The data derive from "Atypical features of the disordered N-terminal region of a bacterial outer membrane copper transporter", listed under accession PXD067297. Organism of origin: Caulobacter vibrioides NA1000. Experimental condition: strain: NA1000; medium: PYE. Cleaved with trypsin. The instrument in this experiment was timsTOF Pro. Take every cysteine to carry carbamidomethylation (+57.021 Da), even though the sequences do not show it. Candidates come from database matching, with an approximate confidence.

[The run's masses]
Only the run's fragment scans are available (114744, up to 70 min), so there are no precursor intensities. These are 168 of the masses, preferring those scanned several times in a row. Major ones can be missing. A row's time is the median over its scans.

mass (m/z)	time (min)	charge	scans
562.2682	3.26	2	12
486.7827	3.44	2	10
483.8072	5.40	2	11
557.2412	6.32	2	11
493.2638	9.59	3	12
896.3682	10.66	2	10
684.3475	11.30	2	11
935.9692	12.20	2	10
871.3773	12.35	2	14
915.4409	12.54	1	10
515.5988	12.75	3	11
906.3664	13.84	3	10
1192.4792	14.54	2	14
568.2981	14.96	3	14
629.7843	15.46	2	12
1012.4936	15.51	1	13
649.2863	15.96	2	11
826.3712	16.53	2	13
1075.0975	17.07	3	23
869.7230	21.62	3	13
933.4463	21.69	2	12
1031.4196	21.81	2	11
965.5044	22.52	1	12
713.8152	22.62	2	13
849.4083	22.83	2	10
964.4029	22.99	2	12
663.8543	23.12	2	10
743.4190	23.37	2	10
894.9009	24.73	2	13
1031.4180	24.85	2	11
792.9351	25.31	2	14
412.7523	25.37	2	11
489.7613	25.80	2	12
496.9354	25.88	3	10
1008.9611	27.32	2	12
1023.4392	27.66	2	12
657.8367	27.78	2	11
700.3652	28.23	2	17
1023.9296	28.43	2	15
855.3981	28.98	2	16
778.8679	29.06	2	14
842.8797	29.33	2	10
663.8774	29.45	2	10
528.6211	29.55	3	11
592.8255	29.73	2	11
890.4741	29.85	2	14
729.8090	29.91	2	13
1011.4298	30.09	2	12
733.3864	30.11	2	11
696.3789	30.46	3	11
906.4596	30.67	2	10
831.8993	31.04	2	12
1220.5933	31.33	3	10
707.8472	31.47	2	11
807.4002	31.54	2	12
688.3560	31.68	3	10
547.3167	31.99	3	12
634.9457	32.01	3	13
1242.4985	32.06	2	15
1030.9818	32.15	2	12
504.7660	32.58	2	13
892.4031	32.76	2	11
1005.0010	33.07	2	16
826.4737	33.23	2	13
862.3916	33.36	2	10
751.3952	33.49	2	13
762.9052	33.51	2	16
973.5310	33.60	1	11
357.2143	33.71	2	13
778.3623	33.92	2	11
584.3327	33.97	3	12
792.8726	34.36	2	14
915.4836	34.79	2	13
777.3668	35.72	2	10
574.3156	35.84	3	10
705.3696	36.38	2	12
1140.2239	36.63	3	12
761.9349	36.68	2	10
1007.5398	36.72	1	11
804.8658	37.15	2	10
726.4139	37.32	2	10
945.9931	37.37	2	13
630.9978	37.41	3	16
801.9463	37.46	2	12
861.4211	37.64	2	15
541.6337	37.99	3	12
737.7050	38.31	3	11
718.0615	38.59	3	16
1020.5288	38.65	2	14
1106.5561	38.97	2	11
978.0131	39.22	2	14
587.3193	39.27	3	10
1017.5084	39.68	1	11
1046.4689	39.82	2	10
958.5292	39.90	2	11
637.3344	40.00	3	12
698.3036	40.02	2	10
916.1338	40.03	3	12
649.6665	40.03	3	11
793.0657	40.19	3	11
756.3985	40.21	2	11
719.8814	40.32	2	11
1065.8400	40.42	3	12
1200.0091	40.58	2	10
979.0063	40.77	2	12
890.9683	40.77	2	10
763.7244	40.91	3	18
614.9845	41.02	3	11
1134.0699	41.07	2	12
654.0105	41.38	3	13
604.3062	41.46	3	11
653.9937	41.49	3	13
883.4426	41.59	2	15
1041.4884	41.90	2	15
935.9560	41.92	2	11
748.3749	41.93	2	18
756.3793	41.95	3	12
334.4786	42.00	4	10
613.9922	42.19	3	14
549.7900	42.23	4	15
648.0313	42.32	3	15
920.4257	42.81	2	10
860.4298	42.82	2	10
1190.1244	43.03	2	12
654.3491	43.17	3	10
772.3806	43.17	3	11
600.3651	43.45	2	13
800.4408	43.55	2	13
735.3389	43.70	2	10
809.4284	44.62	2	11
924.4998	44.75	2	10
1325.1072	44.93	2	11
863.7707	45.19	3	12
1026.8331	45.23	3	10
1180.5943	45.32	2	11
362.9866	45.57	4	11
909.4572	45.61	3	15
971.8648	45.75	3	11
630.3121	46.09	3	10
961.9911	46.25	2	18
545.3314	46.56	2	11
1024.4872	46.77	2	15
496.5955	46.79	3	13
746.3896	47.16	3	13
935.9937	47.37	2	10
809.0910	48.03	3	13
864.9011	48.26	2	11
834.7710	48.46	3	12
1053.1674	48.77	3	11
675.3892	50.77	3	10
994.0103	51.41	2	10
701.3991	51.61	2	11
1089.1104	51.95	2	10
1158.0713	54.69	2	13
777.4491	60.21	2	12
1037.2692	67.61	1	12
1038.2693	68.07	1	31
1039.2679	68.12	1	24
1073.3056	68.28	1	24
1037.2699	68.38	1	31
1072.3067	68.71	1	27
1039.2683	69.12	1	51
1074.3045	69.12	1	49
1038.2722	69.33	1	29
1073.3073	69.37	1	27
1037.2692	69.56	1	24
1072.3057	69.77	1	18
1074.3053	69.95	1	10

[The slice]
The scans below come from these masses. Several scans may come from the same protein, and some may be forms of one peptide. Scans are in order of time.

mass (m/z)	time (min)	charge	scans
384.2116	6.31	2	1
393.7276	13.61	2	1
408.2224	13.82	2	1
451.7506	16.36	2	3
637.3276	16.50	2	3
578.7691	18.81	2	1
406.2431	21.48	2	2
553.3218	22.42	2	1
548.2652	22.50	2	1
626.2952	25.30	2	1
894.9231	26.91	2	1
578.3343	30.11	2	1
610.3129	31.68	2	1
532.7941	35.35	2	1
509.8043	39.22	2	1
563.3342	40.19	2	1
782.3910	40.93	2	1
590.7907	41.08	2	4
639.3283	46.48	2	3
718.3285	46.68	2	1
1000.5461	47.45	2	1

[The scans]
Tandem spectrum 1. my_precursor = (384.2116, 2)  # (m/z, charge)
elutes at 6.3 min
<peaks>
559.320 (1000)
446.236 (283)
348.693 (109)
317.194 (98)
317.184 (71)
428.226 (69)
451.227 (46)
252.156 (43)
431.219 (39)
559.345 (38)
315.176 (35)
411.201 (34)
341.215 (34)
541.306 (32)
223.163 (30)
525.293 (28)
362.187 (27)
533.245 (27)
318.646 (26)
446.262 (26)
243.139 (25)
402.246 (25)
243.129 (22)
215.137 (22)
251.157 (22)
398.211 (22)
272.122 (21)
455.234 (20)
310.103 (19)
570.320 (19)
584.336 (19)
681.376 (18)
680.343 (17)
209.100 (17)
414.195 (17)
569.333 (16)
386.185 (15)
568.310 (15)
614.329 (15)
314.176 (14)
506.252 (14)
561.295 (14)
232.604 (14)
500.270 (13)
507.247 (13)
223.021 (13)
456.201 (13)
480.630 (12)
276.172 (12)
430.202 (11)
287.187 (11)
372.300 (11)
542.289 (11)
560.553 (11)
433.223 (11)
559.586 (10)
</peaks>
Assigned peaks:
317.194 y3
446.236 y4
559.320 y5
348.693 y6^2
451.227 b4
428.226 y4-H2O
541.306 y5-H2O
542.289 y5-NH3
433.223 b4-H2O
272.122 EAA internal
Peptide call: AHIEAAR, 99%

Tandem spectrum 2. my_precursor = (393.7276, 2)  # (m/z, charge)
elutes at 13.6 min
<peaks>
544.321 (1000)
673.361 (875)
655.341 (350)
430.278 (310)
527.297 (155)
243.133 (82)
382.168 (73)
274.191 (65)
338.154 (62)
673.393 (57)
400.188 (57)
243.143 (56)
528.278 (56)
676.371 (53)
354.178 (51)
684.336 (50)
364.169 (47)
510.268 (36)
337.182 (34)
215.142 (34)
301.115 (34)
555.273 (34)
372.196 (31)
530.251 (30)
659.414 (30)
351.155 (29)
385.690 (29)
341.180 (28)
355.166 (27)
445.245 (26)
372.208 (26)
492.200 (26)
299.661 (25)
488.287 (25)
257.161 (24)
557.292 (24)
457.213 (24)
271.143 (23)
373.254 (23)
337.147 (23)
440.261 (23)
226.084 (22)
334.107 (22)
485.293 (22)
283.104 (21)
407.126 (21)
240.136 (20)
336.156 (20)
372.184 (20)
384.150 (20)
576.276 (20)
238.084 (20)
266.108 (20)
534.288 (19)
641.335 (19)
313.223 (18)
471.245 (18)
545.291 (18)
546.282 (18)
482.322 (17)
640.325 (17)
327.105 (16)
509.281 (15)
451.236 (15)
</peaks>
Assigned peaks:
274.191 y2
373.254 y3
430.278 y4
544.321 y5
673.361 y6
337.182 y6^2
243.133 b2
257.161 y2-NH3
527.297 y5-NH3
655.341 y6-H2O
215.142 a2
283.104 ENG-H2O internal
301.115 ENG internal
Peptide call: LENGVVR, 99%

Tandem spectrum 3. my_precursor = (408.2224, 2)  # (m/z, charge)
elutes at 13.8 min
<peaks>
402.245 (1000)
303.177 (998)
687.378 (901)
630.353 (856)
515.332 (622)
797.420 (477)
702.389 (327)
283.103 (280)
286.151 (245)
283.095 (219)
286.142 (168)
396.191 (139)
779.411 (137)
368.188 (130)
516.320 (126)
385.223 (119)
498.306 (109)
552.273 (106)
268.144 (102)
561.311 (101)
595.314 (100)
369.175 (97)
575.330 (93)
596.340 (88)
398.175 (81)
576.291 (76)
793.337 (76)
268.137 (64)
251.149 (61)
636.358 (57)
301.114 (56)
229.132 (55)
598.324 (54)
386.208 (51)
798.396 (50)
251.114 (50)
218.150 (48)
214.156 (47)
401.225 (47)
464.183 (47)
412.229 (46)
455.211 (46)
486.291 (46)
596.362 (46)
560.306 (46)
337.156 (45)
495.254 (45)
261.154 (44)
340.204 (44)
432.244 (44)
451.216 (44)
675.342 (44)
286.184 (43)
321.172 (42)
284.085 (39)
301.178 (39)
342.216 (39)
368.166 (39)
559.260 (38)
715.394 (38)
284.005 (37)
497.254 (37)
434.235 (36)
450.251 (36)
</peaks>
Assigned peaks:
303.177 y3
402.245 y4
515.332 y5
630.353 y6
687.378 y7
301.114 b3
229.132 y2-NH3
286.151 y3-NH3
385.223 y4-NH3
498.306 y5-NH3
283.103 b3-H2O
284.085 b3-NH3
396.191 b4-H2O
495.254 b5-H2O
552.273 b6-H2O
286.142 GDL internal
Peptide call: QGDLVGAR, 99%

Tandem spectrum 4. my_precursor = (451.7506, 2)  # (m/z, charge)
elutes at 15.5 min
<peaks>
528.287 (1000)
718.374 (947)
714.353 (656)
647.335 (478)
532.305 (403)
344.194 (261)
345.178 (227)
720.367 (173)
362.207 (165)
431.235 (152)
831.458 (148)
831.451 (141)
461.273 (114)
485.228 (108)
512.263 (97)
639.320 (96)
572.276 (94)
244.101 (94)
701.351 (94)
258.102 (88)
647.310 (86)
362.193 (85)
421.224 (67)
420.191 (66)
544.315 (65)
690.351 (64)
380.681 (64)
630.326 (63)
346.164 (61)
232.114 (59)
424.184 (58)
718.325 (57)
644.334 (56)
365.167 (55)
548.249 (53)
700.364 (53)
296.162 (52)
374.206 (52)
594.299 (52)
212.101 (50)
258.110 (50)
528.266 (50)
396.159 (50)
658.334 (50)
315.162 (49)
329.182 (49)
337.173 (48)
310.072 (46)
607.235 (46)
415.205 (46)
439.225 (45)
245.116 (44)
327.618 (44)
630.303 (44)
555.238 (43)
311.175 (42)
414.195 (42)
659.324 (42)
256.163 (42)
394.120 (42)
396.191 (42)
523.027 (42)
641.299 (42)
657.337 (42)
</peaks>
Assigned peaks:
362.207 y3
461.273 y4
532.305 y5
647.335 y6
718.374 y7
831.458 y8
256.163 b3
344.194 y3-H2O
345.178 y3-NH3
630.303 y6-NH3
315.162 y6-H2O^2
700.364 y7-H2O
701.351 y7-NH3
258.110 ADA internal
Peptide call: ALADAVQSK, 99%
Likely interfering peptide: WGEPNAAR [z=2] - y4 431.235, y5 528.287, y6 657.337, y7 714.353

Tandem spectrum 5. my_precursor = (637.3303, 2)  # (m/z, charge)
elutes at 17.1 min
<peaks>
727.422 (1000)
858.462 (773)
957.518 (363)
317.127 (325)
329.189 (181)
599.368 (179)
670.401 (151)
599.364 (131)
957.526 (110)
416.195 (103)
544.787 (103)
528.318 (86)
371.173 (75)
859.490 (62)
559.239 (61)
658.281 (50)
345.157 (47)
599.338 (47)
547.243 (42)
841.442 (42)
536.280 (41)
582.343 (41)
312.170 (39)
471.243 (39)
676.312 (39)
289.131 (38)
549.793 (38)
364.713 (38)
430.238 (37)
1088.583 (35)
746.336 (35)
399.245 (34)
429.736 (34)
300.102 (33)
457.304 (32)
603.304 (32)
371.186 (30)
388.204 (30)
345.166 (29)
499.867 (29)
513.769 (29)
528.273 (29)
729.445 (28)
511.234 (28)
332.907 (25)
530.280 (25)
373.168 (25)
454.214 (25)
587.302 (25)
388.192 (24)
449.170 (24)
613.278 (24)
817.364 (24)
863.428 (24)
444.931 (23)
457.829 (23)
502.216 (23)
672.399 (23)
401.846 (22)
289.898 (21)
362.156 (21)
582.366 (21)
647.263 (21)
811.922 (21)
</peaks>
Assigned peaks:
329.189 y3
528.318 y5
599.364 y6
670.401 y7
727.422 y8
858.462 y9
429.736 y9^2
957.526 y10
1088.583 y11
544.787 y11^2
317.127 b3
416.195 b4
547.243 b5
746.336 b8
817.364 b9
312.170 y3-NH3
582.343 y6-NH3
841.442 y9-NH3
536.280 y11-NH3^2
300.102 b3-NH3
658.281 b7-NH3
289.131 a3
388.204 a4
345.157 NMV internal
362.156 MVM internal
430.238 y9^2 iso1
Peptide call: ANMVMGAAAKPGR, 99%

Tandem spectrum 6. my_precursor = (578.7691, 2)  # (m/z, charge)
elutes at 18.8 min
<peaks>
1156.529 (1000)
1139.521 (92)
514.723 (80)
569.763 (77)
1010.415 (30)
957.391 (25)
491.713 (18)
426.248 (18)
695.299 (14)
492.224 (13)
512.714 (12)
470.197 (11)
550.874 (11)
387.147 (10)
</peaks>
Assigned peaks:
426.248 y4
569.763 precursor-H2O^2
Peptide call: GTAEGMPSPPGR, 50%; another sequence or form, 50%

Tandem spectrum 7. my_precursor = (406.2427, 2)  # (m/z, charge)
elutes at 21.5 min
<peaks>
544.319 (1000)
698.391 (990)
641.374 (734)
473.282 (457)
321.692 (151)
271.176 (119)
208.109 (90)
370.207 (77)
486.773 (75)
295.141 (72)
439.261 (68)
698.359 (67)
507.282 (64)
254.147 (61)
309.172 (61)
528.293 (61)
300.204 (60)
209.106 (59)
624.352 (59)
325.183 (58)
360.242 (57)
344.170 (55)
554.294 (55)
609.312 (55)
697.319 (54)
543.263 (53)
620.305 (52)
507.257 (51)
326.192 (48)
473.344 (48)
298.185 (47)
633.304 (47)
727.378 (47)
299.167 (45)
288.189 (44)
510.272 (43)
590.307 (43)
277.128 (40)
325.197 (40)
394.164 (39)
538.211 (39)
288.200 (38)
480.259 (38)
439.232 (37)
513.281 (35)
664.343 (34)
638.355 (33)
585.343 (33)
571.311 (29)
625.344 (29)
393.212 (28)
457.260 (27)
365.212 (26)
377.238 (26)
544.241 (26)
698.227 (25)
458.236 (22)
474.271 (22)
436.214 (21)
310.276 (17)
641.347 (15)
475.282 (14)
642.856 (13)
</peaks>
Assigned peaks:
288.200 y2
473.282 y4
544.319 y5
641.374 y6
698.391 y7
271.176 y2-NH3
624.352 y6-NH3
436.214 b5-NH3
507.257 b6-NH3
370.207 ANAL internal
Peptide call: LGPANALR, 99%

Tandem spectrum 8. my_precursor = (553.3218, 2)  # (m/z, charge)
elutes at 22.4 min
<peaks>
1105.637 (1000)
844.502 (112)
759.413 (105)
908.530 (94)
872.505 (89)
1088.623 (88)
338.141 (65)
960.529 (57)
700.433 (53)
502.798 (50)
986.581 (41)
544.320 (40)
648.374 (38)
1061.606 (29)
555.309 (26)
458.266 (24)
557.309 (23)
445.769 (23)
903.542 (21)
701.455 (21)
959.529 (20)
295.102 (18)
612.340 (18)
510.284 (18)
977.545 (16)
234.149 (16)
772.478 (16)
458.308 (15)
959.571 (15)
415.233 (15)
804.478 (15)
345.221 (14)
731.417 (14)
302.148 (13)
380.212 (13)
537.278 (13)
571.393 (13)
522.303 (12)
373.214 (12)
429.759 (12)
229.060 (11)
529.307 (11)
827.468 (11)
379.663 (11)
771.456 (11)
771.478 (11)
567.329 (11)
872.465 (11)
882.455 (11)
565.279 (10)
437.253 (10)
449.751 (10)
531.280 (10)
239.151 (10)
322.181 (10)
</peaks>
Assigned peaks:
234.149 y2
648.374 y6
804.478 y7
903.542 y8
502.798 y9^2
458.266 b4
612.340 b6
759.413 b7
380.212 b7^2
872.505 b8
959.529 b9
986.581 y9-H2O
731.417 a7
844.502 a8
544.320 precursor-H2O^2
1105.637 precursor
Peptide call: TTVRPGFLSK, 99%

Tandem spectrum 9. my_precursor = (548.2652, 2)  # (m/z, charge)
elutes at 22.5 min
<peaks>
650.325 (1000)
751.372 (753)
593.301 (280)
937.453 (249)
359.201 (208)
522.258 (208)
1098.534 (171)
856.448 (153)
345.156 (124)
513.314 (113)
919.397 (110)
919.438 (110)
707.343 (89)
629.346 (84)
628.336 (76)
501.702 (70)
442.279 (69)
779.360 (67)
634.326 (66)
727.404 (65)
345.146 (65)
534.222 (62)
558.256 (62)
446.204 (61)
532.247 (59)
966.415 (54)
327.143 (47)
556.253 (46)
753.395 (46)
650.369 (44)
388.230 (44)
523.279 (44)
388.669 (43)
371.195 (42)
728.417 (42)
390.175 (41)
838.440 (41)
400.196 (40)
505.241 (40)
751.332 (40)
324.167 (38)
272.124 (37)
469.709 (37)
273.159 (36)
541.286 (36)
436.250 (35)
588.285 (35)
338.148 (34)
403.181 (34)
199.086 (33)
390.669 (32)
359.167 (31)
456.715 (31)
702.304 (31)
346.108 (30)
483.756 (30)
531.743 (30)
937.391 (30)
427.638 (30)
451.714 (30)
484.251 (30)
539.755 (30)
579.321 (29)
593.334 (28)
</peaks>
Assigned peaks:
359.201 y3
522.258 y4
593.301 y5
650.325 y6
751.372 y7
937.453 y8
345.156 b3
446.204 b4
505.241 y4-NH3
919.438 y8-H2O
327.143 b3-H2O
556.253 b6-H2O
539.755 precursor-NH3^2
Peptide call: SAWTGAYPSR, 99%

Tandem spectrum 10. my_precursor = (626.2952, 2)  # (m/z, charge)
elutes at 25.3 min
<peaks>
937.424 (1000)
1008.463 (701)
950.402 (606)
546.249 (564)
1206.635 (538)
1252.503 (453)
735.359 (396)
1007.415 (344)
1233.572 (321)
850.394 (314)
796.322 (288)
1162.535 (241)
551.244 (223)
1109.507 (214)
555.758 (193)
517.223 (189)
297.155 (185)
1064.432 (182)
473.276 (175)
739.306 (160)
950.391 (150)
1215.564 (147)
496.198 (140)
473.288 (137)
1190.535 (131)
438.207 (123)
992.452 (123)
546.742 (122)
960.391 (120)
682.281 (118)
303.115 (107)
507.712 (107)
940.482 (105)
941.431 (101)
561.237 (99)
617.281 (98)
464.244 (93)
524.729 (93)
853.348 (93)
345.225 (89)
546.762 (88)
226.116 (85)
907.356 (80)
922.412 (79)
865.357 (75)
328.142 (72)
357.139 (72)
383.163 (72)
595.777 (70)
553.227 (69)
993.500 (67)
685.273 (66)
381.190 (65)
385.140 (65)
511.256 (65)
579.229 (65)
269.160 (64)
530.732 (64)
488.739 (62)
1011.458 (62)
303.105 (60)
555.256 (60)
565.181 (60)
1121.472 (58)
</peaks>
Assigned peaks:
345.225 y3
473.288 y4
735.359 y6
850.394 y7
937.424 y8
1008.463 y9
1109.507 y10
555.256 y10^2
517.223 b6
907.356 b9
546.249 y10-H2O^2
546.742 y10-NH3^2
1162.535 y11-H2O
226.116 b3-H2O
297.155 b4-H2O
617.281 precursor-H2O^2
Peptide call: AATASDMMQVAR, 99%
Likely interfering peptide: MGGGPGGGMGGMMR [z=2] - y5 551.244, y6 682.281, y7 739.306, y8 796.322, y9 853.348, y10 950.402, y11 1007.415, y13 1121.472

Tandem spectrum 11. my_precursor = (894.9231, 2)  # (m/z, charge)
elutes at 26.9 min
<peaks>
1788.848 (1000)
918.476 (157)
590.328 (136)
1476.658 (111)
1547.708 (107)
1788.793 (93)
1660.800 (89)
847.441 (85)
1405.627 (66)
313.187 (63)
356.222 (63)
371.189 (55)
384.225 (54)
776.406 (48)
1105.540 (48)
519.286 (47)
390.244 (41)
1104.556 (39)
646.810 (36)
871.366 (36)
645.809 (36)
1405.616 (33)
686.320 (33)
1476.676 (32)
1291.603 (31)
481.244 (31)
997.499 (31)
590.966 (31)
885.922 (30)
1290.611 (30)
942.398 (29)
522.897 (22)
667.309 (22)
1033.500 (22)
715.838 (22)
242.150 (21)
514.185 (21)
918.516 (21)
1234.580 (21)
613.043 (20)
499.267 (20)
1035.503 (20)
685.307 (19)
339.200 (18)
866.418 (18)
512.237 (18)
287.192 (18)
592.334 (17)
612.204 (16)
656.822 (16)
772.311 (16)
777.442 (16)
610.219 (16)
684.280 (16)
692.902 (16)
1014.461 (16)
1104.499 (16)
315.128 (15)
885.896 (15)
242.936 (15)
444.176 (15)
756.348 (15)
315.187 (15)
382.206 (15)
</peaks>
Assigned peaks:
390.244 y3
519.286 y4
590.328 y5
776.406 y6
847.441 y7
918.476 y8
1033.500 y9
1104.556 y10
1290.611 y12
645.809 y12^2
1405.627 y13
1476.676 y14
1547.708 y15
1660.800 y16
866.418 y17^2
242.150 b3
313.187 b4
384.225 b5
685.307 b8
756.348 b9
871.366 b10
942.398 b11
481.244 b6-H2O
667.309 b8-H2O
885.922 precursor-H2O^2
1788.848 precursor
315.128 AADG internal
371.189 LAAD internal
1291.603 y12 iso1
Peptide call: GALAADGEADAAWAESKR, 99%

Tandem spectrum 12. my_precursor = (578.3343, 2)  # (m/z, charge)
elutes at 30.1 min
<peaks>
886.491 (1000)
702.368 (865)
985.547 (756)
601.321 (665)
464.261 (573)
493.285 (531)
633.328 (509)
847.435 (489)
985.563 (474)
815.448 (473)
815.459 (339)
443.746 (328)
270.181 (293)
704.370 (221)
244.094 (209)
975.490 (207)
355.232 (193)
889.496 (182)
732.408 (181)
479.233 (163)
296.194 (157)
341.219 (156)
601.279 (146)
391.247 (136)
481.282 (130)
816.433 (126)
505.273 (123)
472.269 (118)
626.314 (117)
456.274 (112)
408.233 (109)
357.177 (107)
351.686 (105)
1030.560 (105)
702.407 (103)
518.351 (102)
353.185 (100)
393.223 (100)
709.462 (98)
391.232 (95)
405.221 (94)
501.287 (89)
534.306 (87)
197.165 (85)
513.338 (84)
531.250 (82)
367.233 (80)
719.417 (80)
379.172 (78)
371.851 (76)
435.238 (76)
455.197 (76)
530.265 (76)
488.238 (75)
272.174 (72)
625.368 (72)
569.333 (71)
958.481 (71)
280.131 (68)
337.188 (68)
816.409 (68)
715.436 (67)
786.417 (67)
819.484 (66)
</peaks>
Assigned peaks:
393.223 y3
464.261 y4
601.321 y5
702.368 y6
351.686 y6^2
815.448 y7
408.233 y7^2
886.491 y8
443.746 y8^2
985.563 y9
493.285 y9^2
270.181 b3
341.219 b4
435.238 y8-NH3^2
534.306 y10-NH3^2
569.333 precursor-H2O^2
Peptide call: AVVALTHAFAR, 99%

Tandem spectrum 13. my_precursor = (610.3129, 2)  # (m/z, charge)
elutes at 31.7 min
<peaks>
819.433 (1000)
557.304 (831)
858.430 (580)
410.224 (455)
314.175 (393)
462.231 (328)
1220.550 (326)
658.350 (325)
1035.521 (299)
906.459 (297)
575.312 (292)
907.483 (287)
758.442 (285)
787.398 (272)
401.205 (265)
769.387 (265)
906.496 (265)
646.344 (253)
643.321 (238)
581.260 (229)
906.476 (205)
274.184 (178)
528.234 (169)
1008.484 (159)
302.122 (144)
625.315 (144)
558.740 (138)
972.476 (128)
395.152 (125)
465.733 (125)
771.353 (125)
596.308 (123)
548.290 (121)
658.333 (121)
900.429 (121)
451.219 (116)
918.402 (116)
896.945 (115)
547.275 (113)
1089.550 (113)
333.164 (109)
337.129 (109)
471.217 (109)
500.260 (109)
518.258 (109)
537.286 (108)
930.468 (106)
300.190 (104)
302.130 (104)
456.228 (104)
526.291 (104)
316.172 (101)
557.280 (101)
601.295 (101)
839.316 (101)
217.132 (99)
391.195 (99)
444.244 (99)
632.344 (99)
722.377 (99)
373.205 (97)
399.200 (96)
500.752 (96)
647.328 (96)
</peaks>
Assigned peaks:
391.195 y3
462.231 y4
575.312 y5
722.377 y6
819.433 y7
410.224 y7^2
906.476 y8
1035.521 y9
518.258 y9^2
314.175 b3
401.205 b4
557.304 y5-H2O
Peptide call: LAESPFIATDR, 90%

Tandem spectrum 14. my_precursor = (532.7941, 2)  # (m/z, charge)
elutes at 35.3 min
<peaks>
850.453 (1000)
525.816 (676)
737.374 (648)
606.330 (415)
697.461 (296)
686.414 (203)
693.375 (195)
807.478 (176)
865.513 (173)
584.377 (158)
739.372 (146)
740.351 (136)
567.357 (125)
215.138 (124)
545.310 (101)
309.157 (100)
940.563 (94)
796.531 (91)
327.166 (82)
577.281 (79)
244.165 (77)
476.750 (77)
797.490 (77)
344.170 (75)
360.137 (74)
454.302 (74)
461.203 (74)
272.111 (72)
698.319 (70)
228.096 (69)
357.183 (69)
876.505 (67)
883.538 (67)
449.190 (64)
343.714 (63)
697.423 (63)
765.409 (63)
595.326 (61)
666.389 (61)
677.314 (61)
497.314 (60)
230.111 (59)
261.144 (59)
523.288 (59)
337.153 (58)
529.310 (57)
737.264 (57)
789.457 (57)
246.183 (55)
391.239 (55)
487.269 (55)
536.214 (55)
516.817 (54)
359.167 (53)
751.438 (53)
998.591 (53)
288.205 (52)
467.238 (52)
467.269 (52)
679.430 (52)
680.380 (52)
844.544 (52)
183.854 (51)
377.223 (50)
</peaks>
Assigned peaks:
377.223 y3
606.330 y5
737.374 y6
850.453 y7
215.138 b2
487.269 y4-H2O
Peptide call: TLIMTQVMK, 98%

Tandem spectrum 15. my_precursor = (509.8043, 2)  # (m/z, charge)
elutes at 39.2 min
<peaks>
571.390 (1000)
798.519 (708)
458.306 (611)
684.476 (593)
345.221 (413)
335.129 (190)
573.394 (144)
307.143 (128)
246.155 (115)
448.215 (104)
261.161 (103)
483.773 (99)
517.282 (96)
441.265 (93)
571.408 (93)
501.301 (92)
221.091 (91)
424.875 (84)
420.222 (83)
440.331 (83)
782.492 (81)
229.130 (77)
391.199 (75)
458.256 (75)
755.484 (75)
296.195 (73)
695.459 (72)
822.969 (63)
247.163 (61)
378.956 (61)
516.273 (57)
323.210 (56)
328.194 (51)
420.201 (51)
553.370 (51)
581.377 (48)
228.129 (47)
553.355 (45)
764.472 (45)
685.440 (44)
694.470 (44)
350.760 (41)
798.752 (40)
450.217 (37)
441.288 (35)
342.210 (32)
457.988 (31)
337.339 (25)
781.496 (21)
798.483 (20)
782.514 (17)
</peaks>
Assigned peaks:
246.155 y2
345.221 y3
458.306 y4
571.390 y5
684.476 y6
798.519 y7
221.091 b2
335.129 b3
448.215 b4
229.130 y2-NH3
328.194 y3-NH3
441.288 y4-NH3
781.496 y7-NH3
307.143 a3
420.222 a4
391.199 YNL internal
Peptide call: GYNLILVAR, 99%

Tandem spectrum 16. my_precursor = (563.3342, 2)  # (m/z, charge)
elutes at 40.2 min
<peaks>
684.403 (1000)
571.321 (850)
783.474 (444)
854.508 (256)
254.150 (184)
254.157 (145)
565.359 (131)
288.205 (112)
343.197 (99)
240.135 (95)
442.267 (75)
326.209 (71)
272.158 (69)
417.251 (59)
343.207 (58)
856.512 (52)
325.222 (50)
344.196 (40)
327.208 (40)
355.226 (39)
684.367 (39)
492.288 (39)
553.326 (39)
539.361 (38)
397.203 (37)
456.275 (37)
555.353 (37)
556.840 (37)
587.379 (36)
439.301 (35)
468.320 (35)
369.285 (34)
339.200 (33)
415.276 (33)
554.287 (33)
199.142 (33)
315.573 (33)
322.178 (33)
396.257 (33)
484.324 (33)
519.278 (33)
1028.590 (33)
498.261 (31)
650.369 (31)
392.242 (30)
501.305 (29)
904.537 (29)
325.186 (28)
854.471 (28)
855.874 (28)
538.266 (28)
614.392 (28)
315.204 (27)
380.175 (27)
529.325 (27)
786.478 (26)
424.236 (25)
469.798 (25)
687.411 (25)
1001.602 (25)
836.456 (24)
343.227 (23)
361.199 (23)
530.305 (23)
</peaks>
Assigned peaks:
288.205 y2
571.321 y5
684.403 y6
783.474 y7
392.242 y7^2
854.508 y8
272.158 b3
343.197 b4
442.267 b5
555.353 b6
554.287 y5-NH3
254.150 b3-H2O
325.186 b4-H2O
315.204 a4
Peptide call: ASLAVLPADLR, 99%

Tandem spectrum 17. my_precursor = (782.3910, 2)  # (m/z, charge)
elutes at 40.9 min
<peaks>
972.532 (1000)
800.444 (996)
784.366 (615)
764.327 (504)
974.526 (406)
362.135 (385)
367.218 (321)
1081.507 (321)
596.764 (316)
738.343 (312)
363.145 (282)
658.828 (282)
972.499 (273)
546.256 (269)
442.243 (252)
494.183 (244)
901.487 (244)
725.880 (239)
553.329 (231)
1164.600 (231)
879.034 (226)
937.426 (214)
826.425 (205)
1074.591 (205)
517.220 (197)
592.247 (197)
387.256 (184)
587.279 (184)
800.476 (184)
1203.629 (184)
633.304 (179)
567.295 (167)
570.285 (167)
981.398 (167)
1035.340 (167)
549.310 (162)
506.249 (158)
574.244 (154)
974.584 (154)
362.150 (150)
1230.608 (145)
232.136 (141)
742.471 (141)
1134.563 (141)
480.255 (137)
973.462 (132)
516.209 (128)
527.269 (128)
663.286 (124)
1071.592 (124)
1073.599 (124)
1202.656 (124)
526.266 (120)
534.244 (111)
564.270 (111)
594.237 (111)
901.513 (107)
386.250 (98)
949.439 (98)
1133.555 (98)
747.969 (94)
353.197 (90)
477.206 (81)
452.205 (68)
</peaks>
Assigned peaks:
800.444 y7
901.487 y8
972.532 y9
1071.592 y10
1202.656 y11
362.135 b3
592.247 b5
663.286 b6
764.327 b7
442.243 y4-NH3
658.828 y12-NH3^2
574.244 b5-H2O
Peptide call: TEMMVATPIMQGVR, 90%

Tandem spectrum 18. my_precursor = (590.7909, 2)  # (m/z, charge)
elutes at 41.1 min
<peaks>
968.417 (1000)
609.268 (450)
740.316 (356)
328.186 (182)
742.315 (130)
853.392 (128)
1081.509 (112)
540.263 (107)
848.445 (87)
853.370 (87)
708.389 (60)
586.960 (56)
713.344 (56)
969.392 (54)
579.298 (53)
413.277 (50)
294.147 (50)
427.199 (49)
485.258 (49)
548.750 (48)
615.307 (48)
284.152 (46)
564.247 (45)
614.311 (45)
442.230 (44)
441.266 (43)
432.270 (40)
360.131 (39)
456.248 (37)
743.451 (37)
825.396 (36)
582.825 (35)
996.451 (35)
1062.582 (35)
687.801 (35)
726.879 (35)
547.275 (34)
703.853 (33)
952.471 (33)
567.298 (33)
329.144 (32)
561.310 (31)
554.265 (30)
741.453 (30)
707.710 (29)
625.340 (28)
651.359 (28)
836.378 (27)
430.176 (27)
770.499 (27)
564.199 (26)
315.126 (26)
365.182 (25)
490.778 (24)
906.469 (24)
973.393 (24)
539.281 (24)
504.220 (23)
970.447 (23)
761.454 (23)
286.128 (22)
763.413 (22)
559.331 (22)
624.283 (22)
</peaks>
Assigned peaks: no ion series assigned
Peptide call: not identified

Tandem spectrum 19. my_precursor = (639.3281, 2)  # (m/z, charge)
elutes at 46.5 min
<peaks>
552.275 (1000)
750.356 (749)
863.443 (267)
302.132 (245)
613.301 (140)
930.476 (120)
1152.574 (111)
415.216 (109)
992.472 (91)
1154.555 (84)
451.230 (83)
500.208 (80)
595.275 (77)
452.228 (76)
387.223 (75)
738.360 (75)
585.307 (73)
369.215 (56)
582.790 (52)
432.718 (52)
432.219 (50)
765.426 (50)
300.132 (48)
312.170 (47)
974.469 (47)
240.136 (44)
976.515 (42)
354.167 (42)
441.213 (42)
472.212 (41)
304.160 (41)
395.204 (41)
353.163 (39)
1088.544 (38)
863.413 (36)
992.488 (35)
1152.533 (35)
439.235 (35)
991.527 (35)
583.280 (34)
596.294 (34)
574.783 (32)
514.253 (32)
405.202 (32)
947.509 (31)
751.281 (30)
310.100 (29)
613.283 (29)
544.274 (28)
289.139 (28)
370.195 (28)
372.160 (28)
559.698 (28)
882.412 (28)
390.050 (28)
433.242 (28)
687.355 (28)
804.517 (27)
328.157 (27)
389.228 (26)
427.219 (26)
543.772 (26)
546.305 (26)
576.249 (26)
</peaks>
Assigned peaks: no ion series assigned
Peptide call: no confident match

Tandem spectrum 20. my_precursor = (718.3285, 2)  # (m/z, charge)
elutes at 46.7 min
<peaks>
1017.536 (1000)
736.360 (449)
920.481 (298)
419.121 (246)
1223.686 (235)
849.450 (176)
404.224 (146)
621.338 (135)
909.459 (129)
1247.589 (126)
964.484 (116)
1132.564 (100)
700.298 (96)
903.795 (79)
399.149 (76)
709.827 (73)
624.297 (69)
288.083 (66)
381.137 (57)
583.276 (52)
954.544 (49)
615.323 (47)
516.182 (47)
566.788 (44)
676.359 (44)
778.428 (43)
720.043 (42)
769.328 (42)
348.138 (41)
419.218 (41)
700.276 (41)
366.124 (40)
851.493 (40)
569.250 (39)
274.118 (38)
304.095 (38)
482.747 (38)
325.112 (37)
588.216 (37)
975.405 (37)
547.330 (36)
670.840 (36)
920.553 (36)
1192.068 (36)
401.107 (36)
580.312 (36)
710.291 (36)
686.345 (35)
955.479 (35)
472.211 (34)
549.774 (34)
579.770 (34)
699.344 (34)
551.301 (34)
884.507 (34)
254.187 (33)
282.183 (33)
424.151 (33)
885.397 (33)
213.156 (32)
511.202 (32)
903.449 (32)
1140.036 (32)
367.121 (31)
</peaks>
Assigned peaks:
621.338 y5
736.360 y6
849.450 y7
920.481 y8
1017.536 y9
1132.564 y10
566.788 y10^2
1247.589 y11
624.297 y11^2
304.095 b3
419.121 b4
516.182 b5
700.298 b7
903.449 y8-NH3
401.107 b4-H2O
709.827 precursor-NH3^2
282.183 PAL internal
399.149 DDPA internal
Peptide call: GMDDPALDAFLDR, 99%

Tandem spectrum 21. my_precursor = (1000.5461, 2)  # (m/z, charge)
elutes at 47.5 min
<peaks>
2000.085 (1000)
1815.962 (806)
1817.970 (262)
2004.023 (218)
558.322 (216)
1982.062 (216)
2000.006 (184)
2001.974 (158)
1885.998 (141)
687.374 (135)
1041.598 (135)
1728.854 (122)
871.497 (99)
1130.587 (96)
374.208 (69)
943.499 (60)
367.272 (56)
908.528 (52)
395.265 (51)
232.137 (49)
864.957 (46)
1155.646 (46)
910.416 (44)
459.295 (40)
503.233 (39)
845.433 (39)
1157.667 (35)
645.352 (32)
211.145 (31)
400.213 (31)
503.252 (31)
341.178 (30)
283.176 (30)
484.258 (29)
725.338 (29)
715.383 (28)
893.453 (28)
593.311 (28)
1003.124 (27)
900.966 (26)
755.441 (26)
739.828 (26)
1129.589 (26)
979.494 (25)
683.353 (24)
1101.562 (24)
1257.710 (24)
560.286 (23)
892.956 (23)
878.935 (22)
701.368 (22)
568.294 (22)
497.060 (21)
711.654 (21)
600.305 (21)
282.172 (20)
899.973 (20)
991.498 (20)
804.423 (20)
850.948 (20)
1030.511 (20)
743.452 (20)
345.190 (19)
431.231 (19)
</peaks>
Assigned peaks:
232.137 y2
743.452 y7
871.497 y8
1041.598 y10
1155.646 y11
1815.962 y17
395.265 b4
558.322 b5
687.374 b6
845.433 b8
1129.589 b11
850.948 y16-H2O^2
899.973 y17-NH3^2
367.272 a4
2000.085 precursor
374.208 PIY internal
503.252 PIYE internal
Peptide call: IAPIYEGTNGIQAIDLVGR, 99%

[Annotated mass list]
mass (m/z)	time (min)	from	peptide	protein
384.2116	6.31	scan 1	AHIEAAR	3-methylmercaptopropionyl-CoA dehydrogenase (A0A0H3CCF5)
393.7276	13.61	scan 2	LENGVVR	3-methylmercaptopropionyl-CoA dehydrogenase (A0A0H3CCF5)
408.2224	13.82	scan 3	QGDLVGAR	3-methylmercaptopropionyl-CoA dehydrogenase (A0A0H3CCF5)
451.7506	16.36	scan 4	ALADAVQSK	Short chain dehydrogenase (A0A0H3CAL7)
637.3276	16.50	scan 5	ANMVMGAAAKPGR	Short chain dehydrogenase (A0A0H3CAL7)
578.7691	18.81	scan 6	GTAEGMPSPPGR (only a guess)	Short chain dehydrogenase (A0A0H3CAL7), if the peptide is right
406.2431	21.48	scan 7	LGPANALR	3-methylmercaptopropionyl-CoA dehydrogenase (A0A0H3CCF5)
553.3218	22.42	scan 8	TTVRPGFLSK	Short chain dehydrogenase (A0A0H3CAL7)
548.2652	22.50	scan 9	SAWTGAYPSR	3-methylmercaptopropionyl-CoA dehydrogenase (A0A0H3CCF5)
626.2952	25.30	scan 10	AATASDMMQVAR	DUF4350 domain-containing protein (A0A0H3C665)
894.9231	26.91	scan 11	GALAADGEADAAWAESKR	3-methylmercaptopropionyl-CoA dehydrogenase (A0A0H3CCF5)
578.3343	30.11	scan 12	AVVALTHAFAR	Short chain dehydrogenase (A0A0H3CAL7)
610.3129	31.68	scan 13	LAESPFIATDR	Glutathione S-transferase (A0A0H3CBC9)
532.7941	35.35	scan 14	TLIMTQVMK	Short chain dehydrogenase (A0A0H3CAL7)
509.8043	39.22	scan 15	GYNLILVAR	Short chain dehydrogenase (A0A0H3CAL7)
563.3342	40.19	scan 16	ASLAVLPADLR	DUF4350 domain-containing protein (A0A0H3C665)
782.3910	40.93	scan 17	TEMMVATPIMQGVR	Glutathione S-transferase (A0A0H3CBC9)
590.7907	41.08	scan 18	not assigned	-
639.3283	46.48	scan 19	not assigned	-
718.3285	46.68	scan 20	GMDDPALDAFLDR	DUF4350 domain-containing protein (A0A0H3C665)
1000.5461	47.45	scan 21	IAPIYEGTNGIQAIDLVGR	3-methylmercaptopropionyl-CoA dehydrogenase (A0A0H3CCF5)

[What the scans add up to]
- Scans 1, 2, 3, 7, 9, 11 and 21: 7 peptides of 3-methylmercaptopropionyl-CoA dehydrogenase (CCNA_03504, A0A0H3CCF5). These scans cover residues 74-88, 257-264, 340-349, 365-371, 446-464 and 548-565 of its 603 residues.
- Scans 4, 5, 8, 12, 14 and 15: 6 peptides of Short chain dehydrogenase (CCNA_02422, A0A0H3CAL7). These scans cover residues 37-45, 52-60, 123-133, 202-214, 227-236 and 251-259 of its 275 residues. Scan 6 may belong here too.
- Scans 10, 16 and 20: 3 peptides of DUF4350 domain-containing protein (CCNA_00600, A0A0H3C665). These scans cover residues 141-151, 352-364 and 384-395 of its 409 residues.
- Scans 13 and 17: 2 peptides of Glutathione S-transferase (CCNA_02170, A0A0H3CBC9). These scans cover residues 101-114 and 149-159 of its 207 residues.